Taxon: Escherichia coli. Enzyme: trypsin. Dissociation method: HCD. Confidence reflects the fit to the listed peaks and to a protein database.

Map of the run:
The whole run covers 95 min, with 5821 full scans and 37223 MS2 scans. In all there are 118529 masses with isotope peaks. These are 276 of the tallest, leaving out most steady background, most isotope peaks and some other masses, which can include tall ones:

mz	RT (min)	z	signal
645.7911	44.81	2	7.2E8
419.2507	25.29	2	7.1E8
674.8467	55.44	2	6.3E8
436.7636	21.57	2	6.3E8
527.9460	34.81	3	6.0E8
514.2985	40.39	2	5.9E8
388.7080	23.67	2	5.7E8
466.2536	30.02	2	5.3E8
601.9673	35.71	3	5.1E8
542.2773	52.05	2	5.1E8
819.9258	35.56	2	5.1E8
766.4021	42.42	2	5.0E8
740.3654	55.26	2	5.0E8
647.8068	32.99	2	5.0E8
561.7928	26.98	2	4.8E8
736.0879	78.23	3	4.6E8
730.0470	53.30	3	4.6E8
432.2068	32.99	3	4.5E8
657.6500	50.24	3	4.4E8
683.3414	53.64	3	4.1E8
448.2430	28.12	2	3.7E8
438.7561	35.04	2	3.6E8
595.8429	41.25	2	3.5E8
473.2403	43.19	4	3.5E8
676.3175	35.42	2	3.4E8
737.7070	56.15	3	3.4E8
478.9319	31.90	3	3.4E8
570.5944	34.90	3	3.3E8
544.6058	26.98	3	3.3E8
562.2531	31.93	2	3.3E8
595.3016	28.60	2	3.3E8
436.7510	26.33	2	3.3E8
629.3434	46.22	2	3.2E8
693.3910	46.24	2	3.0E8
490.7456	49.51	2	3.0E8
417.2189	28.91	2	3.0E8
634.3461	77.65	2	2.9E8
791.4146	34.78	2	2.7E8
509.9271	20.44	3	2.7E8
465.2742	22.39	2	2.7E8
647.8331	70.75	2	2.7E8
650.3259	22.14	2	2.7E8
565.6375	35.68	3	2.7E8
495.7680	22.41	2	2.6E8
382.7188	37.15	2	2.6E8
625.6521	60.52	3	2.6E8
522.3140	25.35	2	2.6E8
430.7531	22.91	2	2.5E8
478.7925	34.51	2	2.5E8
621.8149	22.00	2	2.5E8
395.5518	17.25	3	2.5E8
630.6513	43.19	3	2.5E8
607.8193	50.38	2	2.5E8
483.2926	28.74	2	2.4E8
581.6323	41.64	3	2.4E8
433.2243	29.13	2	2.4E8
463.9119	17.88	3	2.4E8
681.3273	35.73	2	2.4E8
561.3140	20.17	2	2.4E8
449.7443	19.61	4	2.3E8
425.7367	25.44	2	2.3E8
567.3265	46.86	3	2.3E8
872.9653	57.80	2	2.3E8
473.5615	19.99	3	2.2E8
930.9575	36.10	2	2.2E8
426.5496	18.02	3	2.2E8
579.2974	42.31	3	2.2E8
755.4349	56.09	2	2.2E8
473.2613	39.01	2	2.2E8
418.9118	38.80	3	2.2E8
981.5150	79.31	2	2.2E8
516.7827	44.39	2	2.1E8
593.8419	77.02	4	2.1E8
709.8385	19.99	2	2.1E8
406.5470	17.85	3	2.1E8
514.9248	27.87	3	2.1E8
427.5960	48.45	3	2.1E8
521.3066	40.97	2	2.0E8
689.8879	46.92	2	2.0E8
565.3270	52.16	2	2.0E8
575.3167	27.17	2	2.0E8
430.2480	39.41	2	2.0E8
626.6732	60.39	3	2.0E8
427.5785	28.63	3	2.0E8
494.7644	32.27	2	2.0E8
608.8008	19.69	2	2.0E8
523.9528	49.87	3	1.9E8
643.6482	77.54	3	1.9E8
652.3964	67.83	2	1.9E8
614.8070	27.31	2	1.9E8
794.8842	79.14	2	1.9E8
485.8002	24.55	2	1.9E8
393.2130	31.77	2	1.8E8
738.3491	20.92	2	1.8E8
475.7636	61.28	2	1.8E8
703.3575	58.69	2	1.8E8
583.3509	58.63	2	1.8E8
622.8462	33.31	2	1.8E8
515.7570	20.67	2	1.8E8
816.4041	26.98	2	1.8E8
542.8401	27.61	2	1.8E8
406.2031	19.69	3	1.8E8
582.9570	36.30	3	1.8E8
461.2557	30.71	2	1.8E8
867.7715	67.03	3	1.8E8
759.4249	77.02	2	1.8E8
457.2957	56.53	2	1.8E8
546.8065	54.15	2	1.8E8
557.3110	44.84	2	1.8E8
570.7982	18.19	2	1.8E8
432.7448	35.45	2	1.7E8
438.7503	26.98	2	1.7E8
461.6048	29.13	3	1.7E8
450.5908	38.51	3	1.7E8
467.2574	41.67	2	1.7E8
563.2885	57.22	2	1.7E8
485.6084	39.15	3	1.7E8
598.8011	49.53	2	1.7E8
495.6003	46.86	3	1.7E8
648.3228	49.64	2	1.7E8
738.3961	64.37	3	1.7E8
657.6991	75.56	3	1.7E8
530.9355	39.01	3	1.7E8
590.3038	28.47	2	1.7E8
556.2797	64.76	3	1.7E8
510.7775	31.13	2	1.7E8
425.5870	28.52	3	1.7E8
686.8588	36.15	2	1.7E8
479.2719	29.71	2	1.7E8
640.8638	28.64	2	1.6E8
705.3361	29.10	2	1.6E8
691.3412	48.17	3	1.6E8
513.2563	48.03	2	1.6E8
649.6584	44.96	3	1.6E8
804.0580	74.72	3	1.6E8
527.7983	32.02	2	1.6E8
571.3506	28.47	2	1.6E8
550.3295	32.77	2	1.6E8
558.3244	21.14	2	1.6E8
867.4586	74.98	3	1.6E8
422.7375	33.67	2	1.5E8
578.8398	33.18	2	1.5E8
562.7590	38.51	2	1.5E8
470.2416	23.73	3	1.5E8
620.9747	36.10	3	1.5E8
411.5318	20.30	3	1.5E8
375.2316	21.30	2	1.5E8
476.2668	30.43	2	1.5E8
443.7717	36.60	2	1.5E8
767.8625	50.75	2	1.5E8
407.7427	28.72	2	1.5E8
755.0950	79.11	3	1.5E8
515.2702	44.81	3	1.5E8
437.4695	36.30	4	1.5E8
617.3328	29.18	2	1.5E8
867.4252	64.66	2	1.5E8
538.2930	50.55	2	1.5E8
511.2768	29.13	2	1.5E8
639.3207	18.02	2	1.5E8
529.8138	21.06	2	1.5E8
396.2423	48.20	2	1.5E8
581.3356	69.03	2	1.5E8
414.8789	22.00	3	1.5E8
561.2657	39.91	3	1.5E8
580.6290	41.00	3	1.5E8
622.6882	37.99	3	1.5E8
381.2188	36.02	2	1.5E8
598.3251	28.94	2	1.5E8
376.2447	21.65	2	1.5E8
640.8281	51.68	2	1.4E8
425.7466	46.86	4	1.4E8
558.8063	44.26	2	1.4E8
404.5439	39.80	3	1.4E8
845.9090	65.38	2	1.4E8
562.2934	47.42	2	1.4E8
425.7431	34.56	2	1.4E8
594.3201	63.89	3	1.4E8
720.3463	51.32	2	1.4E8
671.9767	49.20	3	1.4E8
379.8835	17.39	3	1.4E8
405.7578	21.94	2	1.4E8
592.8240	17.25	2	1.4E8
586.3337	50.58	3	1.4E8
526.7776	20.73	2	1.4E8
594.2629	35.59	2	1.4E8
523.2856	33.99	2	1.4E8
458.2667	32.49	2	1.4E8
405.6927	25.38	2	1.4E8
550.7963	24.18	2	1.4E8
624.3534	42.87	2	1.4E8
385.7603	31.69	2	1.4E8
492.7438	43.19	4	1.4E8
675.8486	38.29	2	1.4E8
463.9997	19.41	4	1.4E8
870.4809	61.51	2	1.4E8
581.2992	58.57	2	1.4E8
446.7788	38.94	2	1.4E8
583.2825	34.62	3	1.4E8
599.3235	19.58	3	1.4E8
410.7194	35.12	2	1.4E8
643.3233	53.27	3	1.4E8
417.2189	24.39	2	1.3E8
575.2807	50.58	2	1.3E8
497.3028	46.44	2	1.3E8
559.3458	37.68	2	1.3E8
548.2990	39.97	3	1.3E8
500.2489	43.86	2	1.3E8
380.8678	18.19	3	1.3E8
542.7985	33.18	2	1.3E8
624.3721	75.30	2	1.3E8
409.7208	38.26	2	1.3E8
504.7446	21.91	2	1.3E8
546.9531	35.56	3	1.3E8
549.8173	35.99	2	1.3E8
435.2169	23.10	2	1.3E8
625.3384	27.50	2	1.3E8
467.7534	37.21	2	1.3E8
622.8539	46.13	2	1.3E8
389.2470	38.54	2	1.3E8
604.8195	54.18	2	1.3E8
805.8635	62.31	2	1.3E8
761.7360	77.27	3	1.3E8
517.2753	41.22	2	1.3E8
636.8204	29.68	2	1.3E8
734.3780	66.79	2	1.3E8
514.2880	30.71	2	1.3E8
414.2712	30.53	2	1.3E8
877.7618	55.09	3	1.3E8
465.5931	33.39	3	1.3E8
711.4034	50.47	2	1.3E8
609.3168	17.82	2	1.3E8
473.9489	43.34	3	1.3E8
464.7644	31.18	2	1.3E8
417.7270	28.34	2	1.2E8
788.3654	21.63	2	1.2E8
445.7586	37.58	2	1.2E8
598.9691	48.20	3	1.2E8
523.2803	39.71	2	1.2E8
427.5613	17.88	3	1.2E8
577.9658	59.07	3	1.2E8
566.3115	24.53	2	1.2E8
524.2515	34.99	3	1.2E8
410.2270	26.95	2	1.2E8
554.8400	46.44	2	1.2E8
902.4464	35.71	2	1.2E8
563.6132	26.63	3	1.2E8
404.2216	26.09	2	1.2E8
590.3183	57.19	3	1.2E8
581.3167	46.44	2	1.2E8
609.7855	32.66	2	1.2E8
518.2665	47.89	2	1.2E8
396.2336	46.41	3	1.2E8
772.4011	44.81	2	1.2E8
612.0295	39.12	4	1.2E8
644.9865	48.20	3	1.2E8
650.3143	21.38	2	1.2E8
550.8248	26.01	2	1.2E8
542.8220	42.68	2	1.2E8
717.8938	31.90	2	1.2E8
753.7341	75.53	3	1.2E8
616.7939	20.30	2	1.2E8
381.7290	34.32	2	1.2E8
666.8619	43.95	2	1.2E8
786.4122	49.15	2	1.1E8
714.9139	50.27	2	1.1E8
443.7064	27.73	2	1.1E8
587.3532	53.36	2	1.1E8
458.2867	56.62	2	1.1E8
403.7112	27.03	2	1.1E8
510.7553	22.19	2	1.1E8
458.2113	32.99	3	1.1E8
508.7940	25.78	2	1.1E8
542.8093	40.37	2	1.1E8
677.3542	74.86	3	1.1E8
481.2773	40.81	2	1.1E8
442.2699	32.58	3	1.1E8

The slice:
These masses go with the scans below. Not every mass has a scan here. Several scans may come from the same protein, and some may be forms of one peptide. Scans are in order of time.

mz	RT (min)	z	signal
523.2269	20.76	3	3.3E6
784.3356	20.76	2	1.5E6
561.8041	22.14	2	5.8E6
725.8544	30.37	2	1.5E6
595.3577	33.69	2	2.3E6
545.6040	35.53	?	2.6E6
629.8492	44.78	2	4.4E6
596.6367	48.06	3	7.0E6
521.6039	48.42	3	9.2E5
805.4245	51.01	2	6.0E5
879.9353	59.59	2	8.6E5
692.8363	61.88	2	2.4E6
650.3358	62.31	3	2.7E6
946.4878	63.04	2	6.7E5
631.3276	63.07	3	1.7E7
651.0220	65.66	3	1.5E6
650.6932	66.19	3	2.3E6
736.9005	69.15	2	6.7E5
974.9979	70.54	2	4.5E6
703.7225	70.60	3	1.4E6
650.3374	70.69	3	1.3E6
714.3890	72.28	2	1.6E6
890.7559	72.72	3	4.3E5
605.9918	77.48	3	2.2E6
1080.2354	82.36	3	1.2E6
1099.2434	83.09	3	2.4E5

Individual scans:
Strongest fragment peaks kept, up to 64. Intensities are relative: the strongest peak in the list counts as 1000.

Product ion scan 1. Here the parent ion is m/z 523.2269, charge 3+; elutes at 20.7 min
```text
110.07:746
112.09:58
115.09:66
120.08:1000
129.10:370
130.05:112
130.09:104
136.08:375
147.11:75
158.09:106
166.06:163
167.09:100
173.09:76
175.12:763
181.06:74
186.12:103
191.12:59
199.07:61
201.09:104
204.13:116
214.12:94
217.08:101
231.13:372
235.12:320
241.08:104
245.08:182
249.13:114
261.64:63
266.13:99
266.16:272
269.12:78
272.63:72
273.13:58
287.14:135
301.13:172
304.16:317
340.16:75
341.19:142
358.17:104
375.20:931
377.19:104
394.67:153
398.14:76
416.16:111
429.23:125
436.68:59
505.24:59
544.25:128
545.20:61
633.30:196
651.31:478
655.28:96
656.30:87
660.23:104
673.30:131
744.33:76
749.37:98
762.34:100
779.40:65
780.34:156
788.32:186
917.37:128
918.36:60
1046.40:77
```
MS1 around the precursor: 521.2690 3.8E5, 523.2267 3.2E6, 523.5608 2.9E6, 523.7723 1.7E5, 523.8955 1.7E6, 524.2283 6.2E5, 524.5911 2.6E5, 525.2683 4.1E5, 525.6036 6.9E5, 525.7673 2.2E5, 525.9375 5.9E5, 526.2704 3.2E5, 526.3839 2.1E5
Candidates:
#1 KHYDEDEEFAER, probability 99%
Source protein: Arginine--tRNA ligase (argS, Q8XCH2)
Peak annotations: Imm-H 110.07, Imm-R-NH3 112.09, Imm-F 120.08, Imm-Y 136.08, y1-NH3 158.09, AE-CO internal 173.09, y1 175.12, AE internal 201.09, DE-CO internal 217.08, DE internal 245.08, b2-NH3 249.13, y4^2 261.64, b2 266.16, b4^2 272.63, HY-CO internal 273.13, y2-NH3 287.14, HY internal 301.13, y2 304.16, y3-NH3 358.17, y3 375.20, b6^2 394.67, HYD internal 416.16, b3 429.23, y4-NH3 505.24, b4 544.25, HYDE internal 545.20, y5-H2O 633.30, y5 651.31, b5-H2O 655.28, b5 673.30, y6-H2O 762.34, y6 780.34, b6 788.32, b7 917.37, b8 1046.40

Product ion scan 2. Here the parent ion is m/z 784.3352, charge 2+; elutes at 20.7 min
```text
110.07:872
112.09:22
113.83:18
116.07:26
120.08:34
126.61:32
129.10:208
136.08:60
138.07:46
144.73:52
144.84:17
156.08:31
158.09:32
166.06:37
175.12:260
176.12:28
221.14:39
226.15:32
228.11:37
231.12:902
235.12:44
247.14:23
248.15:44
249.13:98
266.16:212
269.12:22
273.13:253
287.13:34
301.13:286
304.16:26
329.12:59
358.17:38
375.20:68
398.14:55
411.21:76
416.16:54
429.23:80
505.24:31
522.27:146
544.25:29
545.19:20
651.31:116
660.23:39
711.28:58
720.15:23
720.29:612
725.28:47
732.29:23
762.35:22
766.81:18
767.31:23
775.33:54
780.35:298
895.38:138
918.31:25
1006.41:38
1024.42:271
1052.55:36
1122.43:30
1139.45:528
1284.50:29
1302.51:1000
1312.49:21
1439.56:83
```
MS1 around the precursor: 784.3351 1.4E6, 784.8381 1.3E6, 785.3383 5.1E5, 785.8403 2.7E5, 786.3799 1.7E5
The same neutral mass as scan 1, at another charge and at about the same time. The peaks in common include that scan's b2, b3, b4, y1, y2, y3, y5 and y6.
Candidates:
#1 KHYDEDEEFAER, probability 99%
Source protein: Arginine--tRNA ligase (argS, Q8XCH2)
Peak annotations: Imm-H 110.07, Imm-R-NH3 112.09, Imm-F 120.08, Imm-Y 136.08, y1-NH3 158.09, y1 175.12, b2-H2O 248.15, b2-NH3 249.13, b2 266.16, HY-CO internal 273.13, y2-NH3 287.13, HY internal 301.13, y2 304.16, y3-NH3 358.17, y3 375.20, b3-H2O 411.21, HYD internal 416.16, b3 429.23, y4-NH3 505.24, y4 522.27, b4 544.25, y5 651.31, y11-H2O^2 711.28, y11^2 720.29, p-H2O^2 775.33, y6 780.35, y7 895.38, y8-H2O 1006.41, y8 1024.42, y9-NH3 1122.43, y9 1139.45, y10-H2O 1284.50, y10 1302.51, y11 1439.56

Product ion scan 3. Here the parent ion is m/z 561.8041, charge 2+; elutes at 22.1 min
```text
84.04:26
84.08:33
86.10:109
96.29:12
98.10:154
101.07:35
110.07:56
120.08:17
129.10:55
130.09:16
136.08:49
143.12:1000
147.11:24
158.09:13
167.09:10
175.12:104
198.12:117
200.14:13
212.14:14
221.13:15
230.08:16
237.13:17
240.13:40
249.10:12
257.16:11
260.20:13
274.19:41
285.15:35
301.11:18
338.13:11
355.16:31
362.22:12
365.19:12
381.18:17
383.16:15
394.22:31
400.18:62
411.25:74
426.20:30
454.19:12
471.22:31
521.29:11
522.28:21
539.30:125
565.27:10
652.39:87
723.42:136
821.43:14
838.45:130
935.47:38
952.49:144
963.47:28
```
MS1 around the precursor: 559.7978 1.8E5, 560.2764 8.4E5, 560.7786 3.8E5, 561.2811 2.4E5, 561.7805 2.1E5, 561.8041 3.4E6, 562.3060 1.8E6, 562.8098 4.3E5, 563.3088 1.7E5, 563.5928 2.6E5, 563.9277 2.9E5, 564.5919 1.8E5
Candidates:
#1 (+57.02)-INDAIQHVR, probability 85%
Source protein: Aldehyde reductase Ahr (ahr, P27250)
Peak annotations: Imm-Q-NH3 84.04, Imm-L/I 86.10, Imm-Q 101.07, Imm-H 110.07, a1 143.12, y1-NH3 158.09, y1 175.12, ND internal 230.08, HV internal 237.13, a2 257.16, y2 274.19, b2 285.15, NDA internal 301.11, y6^2 362.22, QHV internal 365.19, b3-NH3 383.16, y3-NH3 394.22, b3 400.18, y3 411.25, b4-NH3 454.19, b4 471.22, y4-H2O 521.29, y4-NH3 522.28, y4 539.30, y5 652.39, y6 723.42, y7-NH3 821.43, y7 838.45, y8-NH3 935.47, y8 952.49

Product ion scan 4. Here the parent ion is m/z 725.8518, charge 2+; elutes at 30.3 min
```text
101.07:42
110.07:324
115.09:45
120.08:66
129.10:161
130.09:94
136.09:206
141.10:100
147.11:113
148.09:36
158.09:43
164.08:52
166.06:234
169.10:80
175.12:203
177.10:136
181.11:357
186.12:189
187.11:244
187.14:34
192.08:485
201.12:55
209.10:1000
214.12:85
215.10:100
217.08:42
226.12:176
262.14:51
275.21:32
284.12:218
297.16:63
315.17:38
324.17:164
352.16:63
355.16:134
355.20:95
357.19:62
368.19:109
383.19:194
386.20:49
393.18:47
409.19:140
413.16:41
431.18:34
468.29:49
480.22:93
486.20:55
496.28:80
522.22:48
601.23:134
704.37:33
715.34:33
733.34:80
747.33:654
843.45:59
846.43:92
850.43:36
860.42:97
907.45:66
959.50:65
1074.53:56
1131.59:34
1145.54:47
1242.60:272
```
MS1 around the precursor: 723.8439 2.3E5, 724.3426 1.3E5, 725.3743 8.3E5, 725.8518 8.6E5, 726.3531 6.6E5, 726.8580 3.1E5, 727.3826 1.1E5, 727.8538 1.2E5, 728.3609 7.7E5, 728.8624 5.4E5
Candidates:
#1 AHPADVLPQEMDK, probability 99%
Source protein: Ribosomal protein uL16 3-hydroxylase (roxA, P27431)
Peak annotations: Imm-Q 101.07, Imm-H 110.07, y1-H2O 129.10, y1-NH3 130.09, y1 147.11, a2 181.11, b2 209.10, y2 262.14, PAD internal 284.12, PQE internal 355.16, PADV internal 383.19, y3 393.18, PQEM internal 486.20, PADVL internal 496.28, y4 522.22, PQEMD internal 601.23, b7 704.37, y6 747.33, y7 860.42, y9 1074.53, y10 1145.54, y11 1242.60

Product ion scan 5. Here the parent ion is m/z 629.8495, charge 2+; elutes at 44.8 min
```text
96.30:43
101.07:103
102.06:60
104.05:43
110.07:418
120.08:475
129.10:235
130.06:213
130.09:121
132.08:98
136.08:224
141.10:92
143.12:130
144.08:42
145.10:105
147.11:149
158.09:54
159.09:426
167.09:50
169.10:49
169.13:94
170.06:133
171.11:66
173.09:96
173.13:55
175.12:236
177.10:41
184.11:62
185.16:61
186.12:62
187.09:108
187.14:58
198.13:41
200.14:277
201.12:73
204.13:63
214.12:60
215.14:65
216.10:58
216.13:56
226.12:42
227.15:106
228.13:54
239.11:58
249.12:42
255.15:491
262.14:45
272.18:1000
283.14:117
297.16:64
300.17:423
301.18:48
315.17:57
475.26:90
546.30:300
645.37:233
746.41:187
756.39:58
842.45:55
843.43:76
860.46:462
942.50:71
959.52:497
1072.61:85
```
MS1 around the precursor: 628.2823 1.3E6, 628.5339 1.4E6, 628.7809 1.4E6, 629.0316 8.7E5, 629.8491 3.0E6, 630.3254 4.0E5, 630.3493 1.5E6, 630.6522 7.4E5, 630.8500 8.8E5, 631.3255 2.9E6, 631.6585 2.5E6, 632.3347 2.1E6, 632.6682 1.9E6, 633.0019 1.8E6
Candidates:
#1 WLVNTVATQAR, probability 99%
Source protein: Protease HtpX (htpX, P65813)
Peak annotations: Imm-Q 101.07, VA-CO internal 143.12, AT-CO internal 145.10, y1-NH3 158.09, Imm-W 159.09, VA internal 171.11, AT internal 173.09, TV-CO internal 173.13, y1 175.12, VN-CO internal 186.12, TV internal 201.12, VN internal 214.12, NT internal 216.10, a2 272.18, VNT-H2O internal 297.16, b2 300.17, VNT internal 315.17, y4 475.26, y5 546.30, y6 645.37, y7 746.41, y8-H2O 842.45, y8-NH3 843.43, y8 860.46, y9-NH3 942.50, y9 959.52, y10 1072.61

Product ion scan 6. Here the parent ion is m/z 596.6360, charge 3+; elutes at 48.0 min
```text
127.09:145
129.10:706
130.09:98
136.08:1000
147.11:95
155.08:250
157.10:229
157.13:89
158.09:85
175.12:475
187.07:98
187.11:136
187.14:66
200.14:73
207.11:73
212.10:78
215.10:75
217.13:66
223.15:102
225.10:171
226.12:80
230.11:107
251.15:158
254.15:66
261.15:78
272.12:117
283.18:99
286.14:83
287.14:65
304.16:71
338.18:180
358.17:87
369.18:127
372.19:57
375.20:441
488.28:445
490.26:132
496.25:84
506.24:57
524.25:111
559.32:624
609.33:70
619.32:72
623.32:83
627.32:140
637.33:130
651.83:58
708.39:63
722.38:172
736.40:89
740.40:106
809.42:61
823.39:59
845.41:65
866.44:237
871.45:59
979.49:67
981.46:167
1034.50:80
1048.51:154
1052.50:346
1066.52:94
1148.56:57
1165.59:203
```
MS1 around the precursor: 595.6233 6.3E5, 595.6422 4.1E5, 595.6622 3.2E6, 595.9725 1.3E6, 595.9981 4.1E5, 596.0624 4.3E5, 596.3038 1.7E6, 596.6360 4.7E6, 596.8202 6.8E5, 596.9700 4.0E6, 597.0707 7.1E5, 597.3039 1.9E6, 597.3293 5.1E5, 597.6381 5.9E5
Candidates:
#1 VGELSHLADGSYAIAER, probability 99%
Source protein: Uncharacterized oxidoreductase YdhV (ydhV, P76192)
Peak annotations: a2 129.10, Imm-Y 136.08, b2 157.10, y1-NH3 158.09, y1 175.12, GE internal 187.07, HL-CO internal 223.15, SH internal 225.10, HL internal 251.15, b3 286.14, y2-NH3 287.14, y2 304.16, LSH internal 338.18, y3-NH3 358.17, y3 375.20, y4 488.28, y5 559.32, b6 623.32, y12^2 651.83, y6 722.38, b7 736.40, y7 809.42, y8 866.44, b10 979.49, y9 981.46, b11-H2O 1048.51, y10 1052.50, b11 1066.52, y11-NH3 1148.56, y11 1165.59

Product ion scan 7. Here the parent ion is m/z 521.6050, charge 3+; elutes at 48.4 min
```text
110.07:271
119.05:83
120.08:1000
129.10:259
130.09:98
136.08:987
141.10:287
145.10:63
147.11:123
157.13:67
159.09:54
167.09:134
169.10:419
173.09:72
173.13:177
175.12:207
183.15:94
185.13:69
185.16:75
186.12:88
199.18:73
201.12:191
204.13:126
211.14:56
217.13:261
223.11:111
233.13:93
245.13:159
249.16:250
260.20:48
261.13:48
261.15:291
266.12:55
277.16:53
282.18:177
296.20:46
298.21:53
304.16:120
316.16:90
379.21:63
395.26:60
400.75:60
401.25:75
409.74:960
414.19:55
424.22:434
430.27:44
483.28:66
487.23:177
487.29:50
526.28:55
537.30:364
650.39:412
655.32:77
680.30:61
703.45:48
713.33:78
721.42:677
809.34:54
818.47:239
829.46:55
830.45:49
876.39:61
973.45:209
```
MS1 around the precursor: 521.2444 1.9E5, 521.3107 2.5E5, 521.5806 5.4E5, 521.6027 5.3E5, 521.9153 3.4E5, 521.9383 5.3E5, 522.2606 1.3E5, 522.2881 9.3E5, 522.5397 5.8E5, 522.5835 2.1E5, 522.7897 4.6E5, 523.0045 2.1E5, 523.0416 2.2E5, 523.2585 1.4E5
Candidates:
#1 YLSLLPYTDRH(+57.02)Q, probability 30%
#2 YLSLLPYTD(+57.02)RHQ, probability 10%
Same sequence; the site is what is uncertain.
Source protein: Small ribosomal subunit protein bS18 (rpsR, P0A7T9), if the peptide is right
Peak annotations (first sequence): Imm-H 110.07, Imm-Y 136.08, a2 249.16, b2 277.16, y7^2 487.23, y5 713.33, y6 876.39, y7 973.45

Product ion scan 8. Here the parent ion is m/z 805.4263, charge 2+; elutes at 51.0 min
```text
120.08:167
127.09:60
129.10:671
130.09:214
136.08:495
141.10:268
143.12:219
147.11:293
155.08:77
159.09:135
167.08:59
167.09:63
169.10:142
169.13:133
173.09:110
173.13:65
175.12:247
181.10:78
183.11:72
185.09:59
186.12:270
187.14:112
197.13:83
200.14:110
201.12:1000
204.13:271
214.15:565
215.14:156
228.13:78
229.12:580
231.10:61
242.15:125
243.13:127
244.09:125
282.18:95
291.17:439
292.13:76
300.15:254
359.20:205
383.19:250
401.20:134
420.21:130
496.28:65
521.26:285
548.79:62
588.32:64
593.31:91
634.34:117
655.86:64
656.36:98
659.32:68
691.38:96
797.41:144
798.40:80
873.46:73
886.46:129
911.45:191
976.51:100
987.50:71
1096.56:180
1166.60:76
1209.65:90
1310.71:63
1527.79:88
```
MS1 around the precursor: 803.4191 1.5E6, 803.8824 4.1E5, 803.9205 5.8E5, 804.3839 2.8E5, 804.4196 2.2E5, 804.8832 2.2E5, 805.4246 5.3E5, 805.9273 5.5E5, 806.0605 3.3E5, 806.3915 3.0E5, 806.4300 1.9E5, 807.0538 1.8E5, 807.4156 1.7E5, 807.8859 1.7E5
Candidates:
#1 DIATLK(+57.02)NYITESGK, probability 90%
Source protein: Small ribosomal subunit protein bS18 (rpsR, P0A7T9)
Peak annotations: y1-H2O 129.10, y1-NH3 130.09, Imm-Y 136.08, y1 147.11, AT-H2O internal 155.08, AT internal 173.09, y2-H2O 186.12, TL-CO internal 187.14, TL-H2O internal 197.13, a2 201.12, y2 204.13, TL internal 215.14, b2 229.12, TE internal 231.10, y3 291.17, b3 300.15, b4-H2O 383.19, b4 401.20, y4 420.21, b5-H2O 496.28, y5 521.26, y9^2 548.79, y6 634.34, y11^2 655.86, y11^2 M+1 656.36, y12^2 691.38, y7 797.41, y8 911.45, b8 976.51, y9 1096.56, y10 1209.65, y11 1310.71

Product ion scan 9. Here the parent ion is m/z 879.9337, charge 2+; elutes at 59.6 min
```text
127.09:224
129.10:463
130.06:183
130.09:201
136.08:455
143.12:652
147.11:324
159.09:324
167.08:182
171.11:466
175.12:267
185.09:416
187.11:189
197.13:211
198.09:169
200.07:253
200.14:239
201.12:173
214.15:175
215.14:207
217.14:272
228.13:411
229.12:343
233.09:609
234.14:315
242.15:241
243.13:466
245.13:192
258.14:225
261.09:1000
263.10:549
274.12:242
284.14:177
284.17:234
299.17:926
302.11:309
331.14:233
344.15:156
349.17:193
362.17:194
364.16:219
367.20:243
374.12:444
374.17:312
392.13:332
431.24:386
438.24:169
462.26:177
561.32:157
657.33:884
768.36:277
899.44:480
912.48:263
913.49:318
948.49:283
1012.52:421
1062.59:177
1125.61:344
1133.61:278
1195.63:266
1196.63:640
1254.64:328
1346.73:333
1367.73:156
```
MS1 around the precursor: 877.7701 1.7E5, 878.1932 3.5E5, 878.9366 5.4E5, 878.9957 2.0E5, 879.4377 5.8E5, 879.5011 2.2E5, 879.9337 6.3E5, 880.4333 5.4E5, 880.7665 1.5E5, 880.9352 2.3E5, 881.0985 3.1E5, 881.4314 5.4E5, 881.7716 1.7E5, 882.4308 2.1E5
Candidates:
#1 EMMLELINQPEHFK, probability 99%
Source protein: Ribosomal protein uL16 3-hydroxylase (roxA, P27431)
Peak annotations: y1-H2O 129.10, y1-NH3 130.09, y1 147.11, a2 233.09, b2 261.09, PEH internal 364.16, b3-H2O 374.12, MLE internal 374.17, b3 392.13, y3 431.24, y5 657.33, y6-NH3 768.36, y7 899.44, y8 1012.52, y9 1125.61, y10 1254.64, y11 1367.73

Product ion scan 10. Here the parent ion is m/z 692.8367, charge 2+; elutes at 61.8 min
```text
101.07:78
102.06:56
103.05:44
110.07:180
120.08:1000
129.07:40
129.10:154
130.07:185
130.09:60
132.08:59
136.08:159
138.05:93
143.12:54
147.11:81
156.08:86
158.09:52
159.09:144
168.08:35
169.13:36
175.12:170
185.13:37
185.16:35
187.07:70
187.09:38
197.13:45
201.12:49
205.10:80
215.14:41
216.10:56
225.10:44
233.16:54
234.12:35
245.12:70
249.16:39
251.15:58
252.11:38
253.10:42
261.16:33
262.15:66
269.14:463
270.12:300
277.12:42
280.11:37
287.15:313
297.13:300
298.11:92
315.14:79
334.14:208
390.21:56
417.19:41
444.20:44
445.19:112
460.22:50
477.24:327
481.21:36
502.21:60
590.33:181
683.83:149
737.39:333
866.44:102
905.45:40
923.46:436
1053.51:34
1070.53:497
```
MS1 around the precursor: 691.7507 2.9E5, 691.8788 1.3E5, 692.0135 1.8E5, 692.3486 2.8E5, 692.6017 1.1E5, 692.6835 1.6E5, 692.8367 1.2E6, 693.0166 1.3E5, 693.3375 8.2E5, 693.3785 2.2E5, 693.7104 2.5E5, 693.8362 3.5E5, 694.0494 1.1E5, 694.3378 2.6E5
Candidates:
#1 QWFGEFISQSR, probability 99%
Source protein: Ribosomal protein uL16 3-hydroxylase (roxA, P27431)
Peak annotations: a1 101.07, Imm-E 102.06, Imm-F 120.08, y1-NH3 158.09, Imm-W 159.09, y1 175.12, GE internal 187.07, IS internal 201.12, FG internal 205.10, SQ internal 216.10, FI-CO internal 233.16, y2-NH3 245.12, FI internal 261.16, y2 262.15, EF internal 277.12, a2 287.15, b2-H2O 297.13, b2-NH3 298.11, b2 315.14, FGE internal 334.14, y3 390.21, b3-H2O 444.20, b3-NH3 445.19, y4-NH3 460.22, y4 477.24, FGEF internal 481.21, b4-NH3 502.21, y5 590.33, p-H2O^2 683.83, y6 737.39, y7 866.44, y8-H2O 905.45, y8 923.46, y9-NH3 1053.51, y9 1070.53

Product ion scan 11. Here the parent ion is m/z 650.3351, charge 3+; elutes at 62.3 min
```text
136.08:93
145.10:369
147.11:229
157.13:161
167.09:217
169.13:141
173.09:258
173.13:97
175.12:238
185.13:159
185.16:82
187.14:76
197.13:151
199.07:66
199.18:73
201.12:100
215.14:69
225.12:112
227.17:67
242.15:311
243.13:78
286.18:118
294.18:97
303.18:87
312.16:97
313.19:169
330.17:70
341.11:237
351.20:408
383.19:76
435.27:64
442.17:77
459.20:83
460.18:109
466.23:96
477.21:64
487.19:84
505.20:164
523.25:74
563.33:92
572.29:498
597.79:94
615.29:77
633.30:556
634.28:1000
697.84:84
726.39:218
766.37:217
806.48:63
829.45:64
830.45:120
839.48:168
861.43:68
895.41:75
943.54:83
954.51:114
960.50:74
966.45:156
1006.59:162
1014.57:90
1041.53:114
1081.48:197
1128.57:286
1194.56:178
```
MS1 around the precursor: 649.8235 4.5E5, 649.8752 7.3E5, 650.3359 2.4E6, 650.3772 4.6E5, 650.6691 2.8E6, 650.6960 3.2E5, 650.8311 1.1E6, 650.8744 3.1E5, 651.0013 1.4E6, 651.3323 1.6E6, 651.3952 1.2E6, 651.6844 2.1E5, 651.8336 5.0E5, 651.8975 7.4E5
Candidates:
#1 IQALESILDAEH(+57.02)PNWR, probability 90%
Source protein: Phage shock protein B (pspB, P0AFN1)
Peak annotations: y1 175.12, b2-NH3 225.12, b2 242.15, LES-H2O internal 312.16, b3 313.19, LES internal 330.17, y4 572.29, y9^2 597.79, y11^2 697.84, y5 766.37, y6 895.41, y7 966.45, y8 1081.48, y9 1194.56

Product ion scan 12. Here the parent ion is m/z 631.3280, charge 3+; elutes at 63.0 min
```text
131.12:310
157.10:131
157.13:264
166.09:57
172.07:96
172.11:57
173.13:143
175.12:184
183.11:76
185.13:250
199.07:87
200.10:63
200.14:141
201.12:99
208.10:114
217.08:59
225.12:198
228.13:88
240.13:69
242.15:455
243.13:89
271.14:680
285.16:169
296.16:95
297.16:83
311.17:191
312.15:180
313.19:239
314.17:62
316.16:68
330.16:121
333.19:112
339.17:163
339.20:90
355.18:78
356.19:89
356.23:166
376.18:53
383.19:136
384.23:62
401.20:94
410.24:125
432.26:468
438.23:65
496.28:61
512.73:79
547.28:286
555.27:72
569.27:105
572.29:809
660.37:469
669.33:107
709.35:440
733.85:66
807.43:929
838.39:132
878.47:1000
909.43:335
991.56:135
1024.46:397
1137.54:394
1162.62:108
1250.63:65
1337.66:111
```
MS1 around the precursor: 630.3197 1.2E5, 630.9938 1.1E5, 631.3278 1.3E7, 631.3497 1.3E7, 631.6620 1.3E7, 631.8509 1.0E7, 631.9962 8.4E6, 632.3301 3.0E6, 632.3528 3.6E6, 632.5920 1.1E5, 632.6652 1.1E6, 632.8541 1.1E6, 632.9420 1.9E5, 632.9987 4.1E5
Against scan 11, the neutral mass is about 57.02 Da lighter. Shared peaks include that scan's b2, b3, y1 and y4. Shifted by that mass: scan 11's y5 to 709.35, y6 to 838.39, y7 to 909.43, y8 to 1024.46, y9 to 1137.54.
Candidates:
#1 IQALESILDAEHPNWR, probability 99%
Source protein: Phage shock protein B (pspB, P0AFN1)
Peak annotations: y1 175.12, b2-NH3 225.12, b2 242.15, b3-NH3 296.16, LES-H2O internal 312.15, b3 313.19, LES internal 330.16, y5^2 355.18, ALES internal 401.20, y8^2 512.73, y4-NH3 555.27, y9^2 569.27, y4 572.29, y11^2 669.33, y5 709.35, y12^2 733.85, y6 838.39, y7 909.43, y8 1024.46, y9 1137.54, y10 1250.63, y11 1337.66
Likely interfering peptide: VGNLAFLDVTGR (2+), giving b2 157.10, b3 271.14, y3 333.19, y4 432.26, y5 547.28, y6 660.37, y7 807.43, y8 878.47, y9 991.56, y11 1162.62

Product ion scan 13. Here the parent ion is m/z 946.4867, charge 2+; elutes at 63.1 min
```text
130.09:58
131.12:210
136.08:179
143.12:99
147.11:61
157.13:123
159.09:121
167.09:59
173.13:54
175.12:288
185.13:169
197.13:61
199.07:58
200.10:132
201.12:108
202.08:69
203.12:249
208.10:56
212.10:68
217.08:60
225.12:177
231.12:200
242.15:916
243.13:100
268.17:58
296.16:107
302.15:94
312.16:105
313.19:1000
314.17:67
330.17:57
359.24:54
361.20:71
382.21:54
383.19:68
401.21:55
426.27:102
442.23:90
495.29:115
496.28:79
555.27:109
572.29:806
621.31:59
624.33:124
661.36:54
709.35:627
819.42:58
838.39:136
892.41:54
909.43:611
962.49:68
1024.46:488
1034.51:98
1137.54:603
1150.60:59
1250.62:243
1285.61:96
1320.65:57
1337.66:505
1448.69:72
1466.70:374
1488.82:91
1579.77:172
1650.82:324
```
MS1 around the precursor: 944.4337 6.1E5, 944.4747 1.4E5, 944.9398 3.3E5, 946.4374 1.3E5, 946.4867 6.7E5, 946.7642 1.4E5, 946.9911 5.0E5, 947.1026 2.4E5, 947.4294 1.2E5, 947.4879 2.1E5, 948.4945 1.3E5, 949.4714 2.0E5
Same neutral mass as scan 12, at another charge and at about the same time. The peaks in common include scan 12's y4, y5, y6, y7, y8, y9, y10 and y11.
Candidates:
#1 IQALESILDAEHPNWR, probability 99%
Source protein: Phage shock protein B (pspB, P0AFN1)
Peak annotations: AL-CO internal 157.13, Imm-W 159.09, SI-CO internal 173.13, y1 175.12, AL internal 185.13, ES-H2O internal 199.07, QA internal 200.10, SI internal 201.12, PN internal 212.10, ES internal 217.08, b2-NH3 225.12, b2 242.15, LE internal 243.13, b3-NH3 296.16, LES-H2O internal 312.16, b3 313.19, ALE internal 314.17, LES internal 330.17, y2 361.20, b4 426.27, QALE internal 442.23, y4-NH3 555.27, y4 572.29, b6-H2O 624.33, y5 709.35, y6 838.39, y7 909.43, y8 1024.46, y9 1137.54, y10 1250.62, y11 1337.66, y12-H2O 1448.69, y12 1466.70, y13 1579.77, y14 1650.82

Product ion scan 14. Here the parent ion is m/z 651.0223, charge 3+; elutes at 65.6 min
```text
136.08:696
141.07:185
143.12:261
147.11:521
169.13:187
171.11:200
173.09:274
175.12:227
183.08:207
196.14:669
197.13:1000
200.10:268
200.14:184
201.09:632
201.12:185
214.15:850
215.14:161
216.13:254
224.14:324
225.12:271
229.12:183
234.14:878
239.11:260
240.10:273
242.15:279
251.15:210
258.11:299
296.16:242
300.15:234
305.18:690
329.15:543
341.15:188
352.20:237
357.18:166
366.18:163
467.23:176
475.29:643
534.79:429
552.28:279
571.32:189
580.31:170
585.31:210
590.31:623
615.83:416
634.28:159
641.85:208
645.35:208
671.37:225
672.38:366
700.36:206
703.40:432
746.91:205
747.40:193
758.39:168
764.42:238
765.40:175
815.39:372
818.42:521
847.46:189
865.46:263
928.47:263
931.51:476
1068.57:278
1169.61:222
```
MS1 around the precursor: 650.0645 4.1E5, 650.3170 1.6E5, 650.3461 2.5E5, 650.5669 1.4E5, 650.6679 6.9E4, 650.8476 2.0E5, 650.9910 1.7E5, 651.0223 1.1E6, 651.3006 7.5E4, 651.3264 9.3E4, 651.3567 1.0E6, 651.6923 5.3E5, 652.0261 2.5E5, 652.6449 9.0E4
Candidates:
#1 QLAEQVLTHLDLN(+0.98)GIASK, probability 99%
Source protein: Arginine--tRNA ligase (argS, Q8XCH2)
Peak annotations: GI-CO internal 143.12, y1 147.11, GI internal 171.11, AE-CO internal 173.09, AE-H2O internal 183.08, LT-H2O internal 197.13, AE internal 201.09, y4-NH3^2 201.12, a2 214.15, LT internal 215.14, y2-H2O 216.13, b2-H2O 224.14, b2-NH3 225.12, LD internal 229.12, y2 234.14, TH internal 239.11, EQ-H2O internal 240.10, b2 242.15, HL internal 251.15, EQ internal 258.11, b3-NH3 296.16, y3 305.18, AEQ internal 329.15, LTH internal 352.20, EQV internal 357.18, HLD internal 366.18, THLD internal 467.23, y5 475.29, y10^2 534.79, b5-H2O 552.28, y11^2 585.31, y6 590.31, b11-H2O^2 615.83, y12^2 641.85, p-NH3^3 645.35, b12-H2O^2 672.38, y7 703.40, y14-NH3^2 746.91, b14-H2O^2 758.39, b7-H2O 764.42, y8 818.42, y9 931.51, y10 1068.57, y11 1169.61

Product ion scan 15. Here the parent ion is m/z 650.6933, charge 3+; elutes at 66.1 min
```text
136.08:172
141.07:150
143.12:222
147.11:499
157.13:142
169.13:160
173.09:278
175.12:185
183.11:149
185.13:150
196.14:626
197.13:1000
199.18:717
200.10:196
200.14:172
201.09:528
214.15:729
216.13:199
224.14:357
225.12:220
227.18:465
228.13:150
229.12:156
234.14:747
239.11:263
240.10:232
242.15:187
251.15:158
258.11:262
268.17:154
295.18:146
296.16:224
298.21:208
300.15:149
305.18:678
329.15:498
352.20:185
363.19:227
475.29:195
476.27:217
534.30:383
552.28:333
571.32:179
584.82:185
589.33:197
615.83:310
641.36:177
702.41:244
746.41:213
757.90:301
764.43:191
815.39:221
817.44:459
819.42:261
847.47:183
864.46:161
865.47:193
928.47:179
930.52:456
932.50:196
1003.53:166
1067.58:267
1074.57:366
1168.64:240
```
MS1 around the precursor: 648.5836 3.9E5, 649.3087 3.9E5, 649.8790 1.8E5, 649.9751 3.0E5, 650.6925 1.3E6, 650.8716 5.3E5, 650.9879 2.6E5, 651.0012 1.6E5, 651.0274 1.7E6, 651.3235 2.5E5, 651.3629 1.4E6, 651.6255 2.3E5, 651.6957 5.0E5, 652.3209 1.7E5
Relative to scan 14, the neutral mass is about 0.99 Da lighter. The peaks in common include that scan's b2, y1, y2, y3 and y5. Shifted by that mass: that scan's y6 to 589.33, y7 to 702.41, y8 to 817.44, y9 to 930.52, y10 to 1067.58.
Candidates:
#1 QLAEQVLTHLDLNGIASK, probability 99%
Source protein: Arginine--tRNA ligase (argS, Q8XCH2)
Peak annotations: y1 147.11, LA-CO internal 157.13, AE-CO internal 173.09, LA internal 185.13, QV-CO internal 200.14, AE internal 201.09, a2 214.15, y2-H2O 216.13, b2-H2O 224.14, b2-NH3 225.12, QV internal 228.13, LD internal 229.12, y2 234.14, TH internal 239.11, EQ-H2O internal 240.10, b2 242.15, HL internal 251.15, EQ internal 258.11, b3-H2O 295.18, b3-NH3 296.16, y3 305.18, AEQ internal 329.15, LTH internal 352.20, y5 475.29, y10^2 534.30, b5-H2O 552.28, y6-H2O 571.32, y11^2 584.82, y6 589.33, b11-H2O^2 615.83, y12^2 641.36, y7 702.41, y14-NH3^2 746.41, b14-H2O^2 757.90, b7-H2O 764.43, y8 817.44, b8-H2O 865.47, y9 930.52, y10 1067.58, y11 1168.64
Likely interfering peptide: LLAALDEVISEK (2+), giving b2 227.18, b3 298.21, y3 363.19, y4 476.27, y9 1003.53, y10 1074.57

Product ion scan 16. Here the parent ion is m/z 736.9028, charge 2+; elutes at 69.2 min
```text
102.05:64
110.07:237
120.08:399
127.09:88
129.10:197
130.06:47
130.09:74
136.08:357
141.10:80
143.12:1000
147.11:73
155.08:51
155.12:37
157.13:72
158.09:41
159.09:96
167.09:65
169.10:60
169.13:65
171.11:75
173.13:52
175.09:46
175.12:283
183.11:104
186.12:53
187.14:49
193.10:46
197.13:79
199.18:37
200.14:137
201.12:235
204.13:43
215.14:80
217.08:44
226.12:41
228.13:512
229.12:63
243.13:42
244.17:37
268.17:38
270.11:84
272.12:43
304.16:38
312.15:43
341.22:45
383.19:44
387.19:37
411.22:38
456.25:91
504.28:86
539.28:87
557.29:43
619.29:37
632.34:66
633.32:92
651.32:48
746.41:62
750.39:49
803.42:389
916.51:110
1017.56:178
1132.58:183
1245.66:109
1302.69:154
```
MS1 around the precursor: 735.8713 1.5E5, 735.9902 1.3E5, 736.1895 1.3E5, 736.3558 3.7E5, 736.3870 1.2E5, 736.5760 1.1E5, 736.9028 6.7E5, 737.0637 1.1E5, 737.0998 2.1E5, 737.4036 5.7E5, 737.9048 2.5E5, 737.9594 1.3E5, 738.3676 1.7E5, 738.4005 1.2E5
Candidates:
#1 (+57.02)-LGLDTLGIETVER, probability 85%
Source protein: Arginine--tRNA ligase (argS, Q8XCH2)
Peak annotations: Imm-E 102.05, a1 143.12, y1-NH3 158.09, b1 171.11, TV-CO internal 173.13, y1 175.12, TV-H2O internal 183.11, TL-CO internal 187.14, TL-H2O internal 197.13, a2 200.14, TV internal 201.12, TL internal 215.14, DT internal 217.08, b2 228.13, LD internal 229.12, IE internal 243.13, y2 304.16, b3 341.22, GLDT internal 387.19, b4 456.25, y4 504.28, b5-H2O 539.28, b5 557.29, y5 633.32, y6 746.41, y7 803.42, y8 916.51, y9 1017.56, y10 1132.58, y11 1245.66, y12 1302.69

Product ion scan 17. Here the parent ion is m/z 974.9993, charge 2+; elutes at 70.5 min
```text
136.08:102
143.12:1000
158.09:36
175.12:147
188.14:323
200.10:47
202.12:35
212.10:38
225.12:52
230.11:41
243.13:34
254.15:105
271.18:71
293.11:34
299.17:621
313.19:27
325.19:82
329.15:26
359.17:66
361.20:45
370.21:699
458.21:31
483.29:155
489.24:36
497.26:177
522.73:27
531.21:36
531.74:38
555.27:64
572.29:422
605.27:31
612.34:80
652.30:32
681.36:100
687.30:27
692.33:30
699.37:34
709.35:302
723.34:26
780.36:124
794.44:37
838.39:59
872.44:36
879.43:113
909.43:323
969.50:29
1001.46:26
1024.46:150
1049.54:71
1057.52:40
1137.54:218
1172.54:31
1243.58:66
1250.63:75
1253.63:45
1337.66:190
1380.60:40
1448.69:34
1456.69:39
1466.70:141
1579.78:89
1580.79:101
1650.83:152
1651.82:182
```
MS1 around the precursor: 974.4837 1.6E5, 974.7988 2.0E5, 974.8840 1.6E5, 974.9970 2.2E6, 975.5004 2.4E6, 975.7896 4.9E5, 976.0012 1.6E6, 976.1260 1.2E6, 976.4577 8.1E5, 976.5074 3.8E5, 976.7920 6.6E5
Relative to scan 12, the neutral mass is about 57.02 Da heavier. Recurring here: scan 12's y4, y5, y6, y7, y8, y9, y10 and y11. Moved by the same mass: that scan's b2 to 299.17, b3 to 370.21.
Candidates:
#1 (+57.02)-IQALESILDAEHPNWR, probability 75%
Source protein: Phage shock protein B (pspB, P0AFN1), if the peptide is right
Peak annotations: a1 143.12, y1-NH3 158.09, y1 175.12, QA internal 200.10, PN internal 212.10, LE-H2O internal 225.12, LE internal 243.13, a2 271.18, b2 299.17, QAL internal 313.19, y2 361.20, b3 370.21, y3-NH3 458.21, b4 483.29, y4-NH3 555.27, y4 572.29, b6-H2O 681.36, y5-NH3 692.33, b6 699.37, y5 709.35, b7-H2O 794.44, y6 838.39, b15-NH3^2 879.43, y7 909.43, y8 1024.46, y9 1137.54, y10 1250.63, y11 1337.66, y12-H2O 1448.69, y12 1466.70, y13 1579.78, y13 M+1 1580.79, y14 1650.83, y14 M+1 1651.82

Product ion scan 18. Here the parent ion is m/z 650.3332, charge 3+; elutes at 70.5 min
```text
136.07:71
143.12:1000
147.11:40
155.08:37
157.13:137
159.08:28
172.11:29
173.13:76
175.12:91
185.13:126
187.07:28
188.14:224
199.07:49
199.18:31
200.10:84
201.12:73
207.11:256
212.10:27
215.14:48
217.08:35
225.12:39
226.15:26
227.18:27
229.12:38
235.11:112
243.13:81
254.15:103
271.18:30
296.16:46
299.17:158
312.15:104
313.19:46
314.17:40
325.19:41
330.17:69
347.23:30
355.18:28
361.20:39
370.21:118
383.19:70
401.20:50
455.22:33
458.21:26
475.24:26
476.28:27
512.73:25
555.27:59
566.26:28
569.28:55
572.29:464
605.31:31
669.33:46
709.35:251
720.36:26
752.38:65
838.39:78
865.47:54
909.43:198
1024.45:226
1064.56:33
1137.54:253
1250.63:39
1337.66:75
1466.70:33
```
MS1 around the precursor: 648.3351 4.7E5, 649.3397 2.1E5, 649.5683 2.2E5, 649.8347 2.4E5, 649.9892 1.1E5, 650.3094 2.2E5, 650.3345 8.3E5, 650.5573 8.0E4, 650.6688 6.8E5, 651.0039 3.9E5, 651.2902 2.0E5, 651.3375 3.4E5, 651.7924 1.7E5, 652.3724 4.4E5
Relative to scan 12, the neutral mass is about 57.02 Da heavier. Recurring here: scan 12's y7, y8, y8^2, y9, y9^2, y10, y11 and y11^2. Moved by the same mass: scan 12's b2 to 299.17, b3 to 370.21.
Candidates:
#1 (+57.02)-IQALESILDAEHPNWR, probability 70%
Source protein: Phage shock protein B (pspB, P0AFN1), if the peptide is right
Peak annotations: a1 143.12, AL-CO internal 157.13, DA-CO internal 159.08, QA-CO internal 172.11, SI-CO internal 173.13, y1 175.12, AL internal 185.13, DA internal 187.07, ES-H2O internal 199.07, IL-CO internal 199.18, QA internal 200.10, SI internal 201.12, PN internal 212.10, LE-CO internal 215.14, ES internal 217.08, LE-H2O internal 225.12, IL internal 227.18, LD internal 229.12, LE internal 243.13, a2 271.18, ALE-H2O internal 296.16, b2 299.17, LES-H2O internal 312.15, QAL internal 313.19, ALE internal 314.17, LES internal 330.17, y5^2 355.18, y2 361.20, b3 370.21, ALES internal 401.20, y7^2 455.22, y3 475.24, y8^2 512.73, y4-NH3 555.27, y9^2 569.28, y4 572.29, y11^2 669.33, y5 709.35, y6 838.39, y7 909.43, y8 1024.45, y9 1137.54, y10 1250.63, y11 1337.66, y12 1466.70

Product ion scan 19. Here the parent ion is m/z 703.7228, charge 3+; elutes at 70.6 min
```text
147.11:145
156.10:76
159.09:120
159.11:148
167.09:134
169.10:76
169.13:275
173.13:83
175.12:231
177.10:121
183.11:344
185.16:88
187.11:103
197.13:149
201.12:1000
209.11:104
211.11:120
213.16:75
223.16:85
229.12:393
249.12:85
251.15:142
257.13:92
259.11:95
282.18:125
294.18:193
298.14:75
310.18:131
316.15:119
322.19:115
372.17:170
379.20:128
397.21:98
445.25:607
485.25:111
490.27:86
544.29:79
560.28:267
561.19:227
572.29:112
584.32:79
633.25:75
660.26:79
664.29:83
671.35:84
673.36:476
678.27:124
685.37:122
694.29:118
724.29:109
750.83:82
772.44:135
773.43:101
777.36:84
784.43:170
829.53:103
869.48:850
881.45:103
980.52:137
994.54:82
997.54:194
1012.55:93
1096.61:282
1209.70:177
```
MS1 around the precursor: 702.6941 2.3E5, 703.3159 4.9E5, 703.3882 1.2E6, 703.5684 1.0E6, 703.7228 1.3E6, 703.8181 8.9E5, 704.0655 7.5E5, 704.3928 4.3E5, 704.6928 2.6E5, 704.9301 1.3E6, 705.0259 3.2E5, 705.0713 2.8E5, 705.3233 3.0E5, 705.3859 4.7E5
Candidates:
#1 EVVSLYAHLVQPVLDAQAR via the M+1 peak, probability 99%
Source protein: UPF0283 membrane protein YcjF (ycjF, Q8X8K9)
Peak annotations: VS-CO internal 159.11, VS-H2O internal 169.10, PV-CO internal 169.13, y1 175.12, LV-CO internal 185.16, VS internal 187.11, PV internal 197.13, a2 201.12, AH internal 209.11, b2-H2O 211.11, LV internal 213.16, HL-CO internal 223.16, b2 229.12, HL internal 251.15, b3-H2O 310.18, AHL internal 322.19, YAH internal 372.17, b4-H2O 397.21, y4 445.25, LYAH internal 485.25, y9-H2O^2 490.27, y5 560.28, y6 673.36, y7 772.44, y8 869.48, b8-H2O 881.45, y9-NH3 980.52, b9-H2O 994.54, y9 997.54, b9 1012.55, y10 1096.61, y11 1209.70

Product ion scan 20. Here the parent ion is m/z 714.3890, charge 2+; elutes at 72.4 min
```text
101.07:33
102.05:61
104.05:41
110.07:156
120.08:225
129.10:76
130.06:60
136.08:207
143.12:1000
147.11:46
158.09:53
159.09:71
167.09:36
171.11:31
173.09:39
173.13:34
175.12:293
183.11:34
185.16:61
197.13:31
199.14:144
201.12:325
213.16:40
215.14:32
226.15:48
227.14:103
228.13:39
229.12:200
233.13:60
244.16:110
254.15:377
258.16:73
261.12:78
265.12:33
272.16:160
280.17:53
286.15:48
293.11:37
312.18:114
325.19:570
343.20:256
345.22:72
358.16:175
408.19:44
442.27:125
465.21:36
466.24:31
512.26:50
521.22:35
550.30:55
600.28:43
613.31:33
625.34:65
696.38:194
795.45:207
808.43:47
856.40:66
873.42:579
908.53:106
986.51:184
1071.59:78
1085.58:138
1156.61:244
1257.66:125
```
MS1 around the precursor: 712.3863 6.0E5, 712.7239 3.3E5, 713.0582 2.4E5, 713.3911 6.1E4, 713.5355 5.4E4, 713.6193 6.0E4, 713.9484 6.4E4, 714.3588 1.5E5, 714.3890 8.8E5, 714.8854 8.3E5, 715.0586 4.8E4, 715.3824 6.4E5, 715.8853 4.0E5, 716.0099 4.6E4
Candidates:
#1 WVLVELGGNDGLR, probability 45%
Source protein: Thioesterase 1/protease 1/lysophospholipase L1 (tesA, P0ADA1), if the peptide is right
Peak annotations: Imm-E 102.05, y1-NH3 158.09, Imm-W 159.09, y1 175.12, a2 258.16, b2 286.15, y3 345.22, y6-H2O 613.31
Likely interfering peptide: DLEYLVALAEHR (2+), giving b2 229.12, y2 312.18, b3 358.16, y4 512.26, b4 521.22, y5 625.34, y6 696.38, y7 795.45, y8 908.53, y9 1071.59

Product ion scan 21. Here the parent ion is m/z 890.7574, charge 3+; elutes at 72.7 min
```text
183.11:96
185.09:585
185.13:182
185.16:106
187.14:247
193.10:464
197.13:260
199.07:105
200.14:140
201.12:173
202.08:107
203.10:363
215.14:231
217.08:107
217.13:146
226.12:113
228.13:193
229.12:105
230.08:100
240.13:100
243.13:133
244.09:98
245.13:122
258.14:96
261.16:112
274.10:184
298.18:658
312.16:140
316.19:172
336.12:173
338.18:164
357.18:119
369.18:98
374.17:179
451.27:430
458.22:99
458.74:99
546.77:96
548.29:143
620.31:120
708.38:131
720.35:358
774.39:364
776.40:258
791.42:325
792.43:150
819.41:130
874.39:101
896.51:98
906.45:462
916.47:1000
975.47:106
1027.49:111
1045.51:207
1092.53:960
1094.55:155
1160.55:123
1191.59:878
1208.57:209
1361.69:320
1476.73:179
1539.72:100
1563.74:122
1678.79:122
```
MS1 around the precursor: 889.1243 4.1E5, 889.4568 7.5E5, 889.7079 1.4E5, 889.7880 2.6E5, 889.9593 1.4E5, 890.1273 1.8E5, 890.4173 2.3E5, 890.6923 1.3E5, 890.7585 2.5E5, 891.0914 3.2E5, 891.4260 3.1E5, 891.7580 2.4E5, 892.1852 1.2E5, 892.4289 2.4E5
Candidates: no peptide assigned

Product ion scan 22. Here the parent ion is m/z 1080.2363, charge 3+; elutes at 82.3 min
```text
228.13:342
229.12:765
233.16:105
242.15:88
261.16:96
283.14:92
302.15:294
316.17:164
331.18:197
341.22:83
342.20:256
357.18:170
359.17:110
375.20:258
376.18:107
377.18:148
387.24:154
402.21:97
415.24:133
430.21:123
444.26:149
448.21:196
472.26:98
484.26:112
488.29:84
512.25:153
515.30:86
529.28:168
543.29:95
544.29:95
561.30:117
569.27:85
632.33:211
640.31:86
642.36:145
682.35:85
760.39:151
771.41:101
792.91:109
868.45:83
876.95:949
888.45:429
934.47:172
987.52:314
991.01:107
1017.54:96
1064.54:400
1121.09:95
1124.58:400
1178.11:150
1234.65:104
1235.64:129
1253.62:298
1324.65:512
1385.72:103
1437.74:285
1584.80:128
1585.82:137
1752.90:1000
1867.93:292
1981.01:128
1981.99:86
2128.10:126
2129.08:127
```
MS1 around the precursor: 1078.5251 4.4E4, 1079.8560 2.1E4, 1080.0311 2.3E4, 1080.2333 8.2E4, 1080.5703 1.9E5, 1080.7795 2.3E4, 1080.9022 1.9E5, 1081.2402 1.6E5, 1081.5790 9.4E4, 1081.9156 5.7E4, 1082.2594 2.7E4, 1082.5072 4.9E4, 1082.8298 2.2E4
Candidates:
#1 VEIAGPGFINIFLDPAFLAEHVQQALASDR, probability 99%
Source protein: Arginine--tRNA ligase (argS, Q8XCH2)
Peak annotations: IN internal 228.13, b2 229.12, FI-CO internal 233.16, IAG internal 242.15, FI internal 261.16, AGPG internal 283.14, PGF internal 302.15, PAF internal 316.17, INI internal 341.22, b3 342.20, y3-H2O 359.17, FIN internal 375.20, FLD internal 376.18, y3 377.18, y4-H2O 430.21, y4 448.21, FINI internal 488.29, PGFIN internal 529.28, y5-H2O 543.29, y5 561.30, y6 632.33, PGFINI internal 642.36, y7 760.39, b8 771.41, y14^2 792.91, y16-NH3^2 868.45, y16^2 876.95, y8 888.45, y17^2 934.47, y9 987.52, y18^2 991.01, y19^2 1064.54, y20^2 1121.09, y10 1124.58, y21^2 1178.11, y22^2 1234.65, y11 1253.62, y12 1324.65, y13 1437.74, y14 1584.80, y14 M+1 1585.82, y16 1752.90, y17 1867.93, y18 1981.01, y19 2128.10

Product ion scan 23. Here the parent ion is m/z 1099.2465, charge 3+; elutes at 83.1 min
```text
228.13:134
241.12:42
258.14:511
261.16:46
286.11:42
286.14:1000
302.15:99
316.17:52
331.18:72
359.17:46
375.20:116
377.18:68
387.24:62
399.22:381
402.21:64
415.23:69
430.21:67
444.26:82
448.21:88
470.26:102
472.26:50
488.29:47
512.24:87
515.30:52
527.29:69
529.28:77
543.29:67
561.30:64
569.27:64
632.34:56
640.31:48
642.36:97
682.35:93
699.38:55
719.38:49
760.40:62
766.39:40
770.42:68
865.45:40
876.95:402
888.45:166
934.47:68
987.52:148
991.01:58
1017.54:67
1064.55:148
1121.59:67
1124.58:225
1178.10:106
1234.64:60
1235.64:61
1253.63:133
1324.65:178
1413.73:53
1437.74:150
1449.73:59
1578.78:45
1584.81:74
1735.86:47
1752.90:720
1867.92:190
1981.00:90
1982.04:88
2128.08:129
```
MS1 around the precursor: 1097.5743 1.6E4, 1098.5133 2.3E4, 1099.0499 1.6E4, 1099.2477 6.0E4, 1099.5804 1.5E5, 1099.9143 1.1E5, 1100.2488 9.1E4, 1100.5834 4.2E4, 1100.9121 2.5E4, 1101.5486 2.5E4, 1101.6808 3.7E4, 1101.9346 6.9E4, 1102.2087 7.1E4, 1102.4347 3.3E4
Relative to scan 22, this peptide measures about 57.03 Da heavier. The peaks in common include scan 22's y17, y17^2, y18, y18^2, y19, y19^2, y21^2 and y22^2. Moved by the same mass: that scan's b3 to 399.22.
Candidates:
#1 (+57.02)-VEIAGPGFINIFLDPAFLAEHVQQALASDR, probability 70%
Source protein: Arginine--tRNA ligase (argS, Q8XCH2), if the peptide is right
Peak annotations: IN internal 228.13, a2 258.14, FI internal 261.16, b2 286.14, PGF internal 302.15, PAF internal 316.17, y3-H2O 359.17, FIN internal 375.20, y3 377.18, b3 399.22, PGFI internal 415.23, y4-H2O 430.21, y4 448.21, b4 470.26, FINI internal 488.29, b5 527.29, PGFIN internal 529.28, y5-H2O 543.29, y5 561.30, y6 632.34, PGFINI internal 642.36, y13^2 719.38, y7 760.40, y16^2 876.95, y8 888.45, y17^2 934.47, y9 987.52, y18^2 991.01, y19^2 1064.55, y10 1124.58, y21^2 1178.10, y22^2 1234.64, y11 1253.63, y12 1324.65, y26^2 1413.73, y13 1437.74, y14 1584.81, y16-NH3 1735.86, y16 1752.90, y17 1867.92, y18 1981.00, y19 2128.08

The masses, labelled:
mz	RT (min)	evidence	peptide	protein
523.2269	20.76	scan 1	KHYDEDEEFAER	argS
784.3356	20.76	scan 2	KHYDEDEEFAER	argS
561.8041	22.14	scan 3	(+57.02)-INDAIQHVR	ahr
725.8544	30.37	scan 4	AHPADVLPQEMDK	roxA
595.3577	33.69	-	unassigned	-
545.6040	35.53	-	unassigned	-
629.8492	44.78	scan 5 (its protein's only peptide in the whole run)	WLVNTVATQAR	htpX (rests on one peptide)
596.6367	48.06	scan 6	VGELSHLADGSYAIAER	ydhV
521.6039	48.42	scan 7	YLSLLPYTDRH(+57.02)Q (only a guess)	rpsR, if the peptide is right
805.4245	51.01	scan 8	DIATLK(+57.02)NYITESGK	rpsR
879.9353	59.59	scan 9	EMMLELINQPEHFK	roxA
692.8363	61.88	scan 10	QWFGEFISQSR	roxA
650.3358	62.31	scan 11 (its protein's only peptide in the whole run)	IQALESILDAEH(+57.02)PNWR	pspB (rests on one peptide)
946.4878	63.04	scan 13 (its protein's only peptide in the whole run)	IQALESILDAEHPNWR	pspB (rests on one peptide)
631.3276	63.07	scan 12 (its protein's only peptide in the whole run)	IQALESILDAEHPNWR	pspB (rests on one peptide)
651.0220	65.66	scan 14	QLAEQVLTHLDLN(+0.98)GIASK	argS
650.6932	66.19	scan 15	QLAEQVLTHLDLNGIASK	argS
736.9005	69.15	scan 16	(+57.02)-LGLDTLGIETVER	argS
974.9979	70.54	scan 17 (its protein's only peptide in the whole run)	(+57.02)-IQALESILDAEHPNWR (uncertain)	pspB, if the peptide is right (rests on one peptide)
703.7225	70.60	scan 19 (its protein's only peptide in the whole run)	EVVSLYAHLVQPVLDAQAR via the M+1 peak	ycjF (rests on one peptide)
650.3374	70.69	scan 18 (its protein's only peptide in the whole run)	(+57.02)-IQALESILDAEHPNWR (uncertain)	pspB, if the peptide is right (rests on one peptide)
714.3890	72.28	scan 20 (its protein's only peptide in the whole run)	WVLVELGGNDGLR (only a guess)	tesA, if the peptide is right (rests on one peptide)
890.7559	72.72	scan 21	unassigned	-
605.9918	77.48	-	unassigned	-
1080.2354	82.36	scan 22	VEIAGPGFINIFLDPAFLAEHVQQALASDR	argS
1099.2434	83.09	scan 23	(+57.02)-VEIAGPGFINIFLDPAFLAEHVQQALASDR (uncertain)	argS, if the peptide is right

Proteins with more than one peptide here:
- Scans 1, 2, 14, 15, 16 and 22: 4 peptides of Arginine--tRNA ligase (argS, Q8XCH2). These scans cover residues 57-104, 198-209 and 564-576 of its 577 residues. Scan 23 may belong here too.
- Scans 4, 9 and 10: 3 peptides of Ribosomal protein uL16 3-hydroxylase (roxA, P27431). These scans cover residues 237-249 and 252-276 of its 373 residues.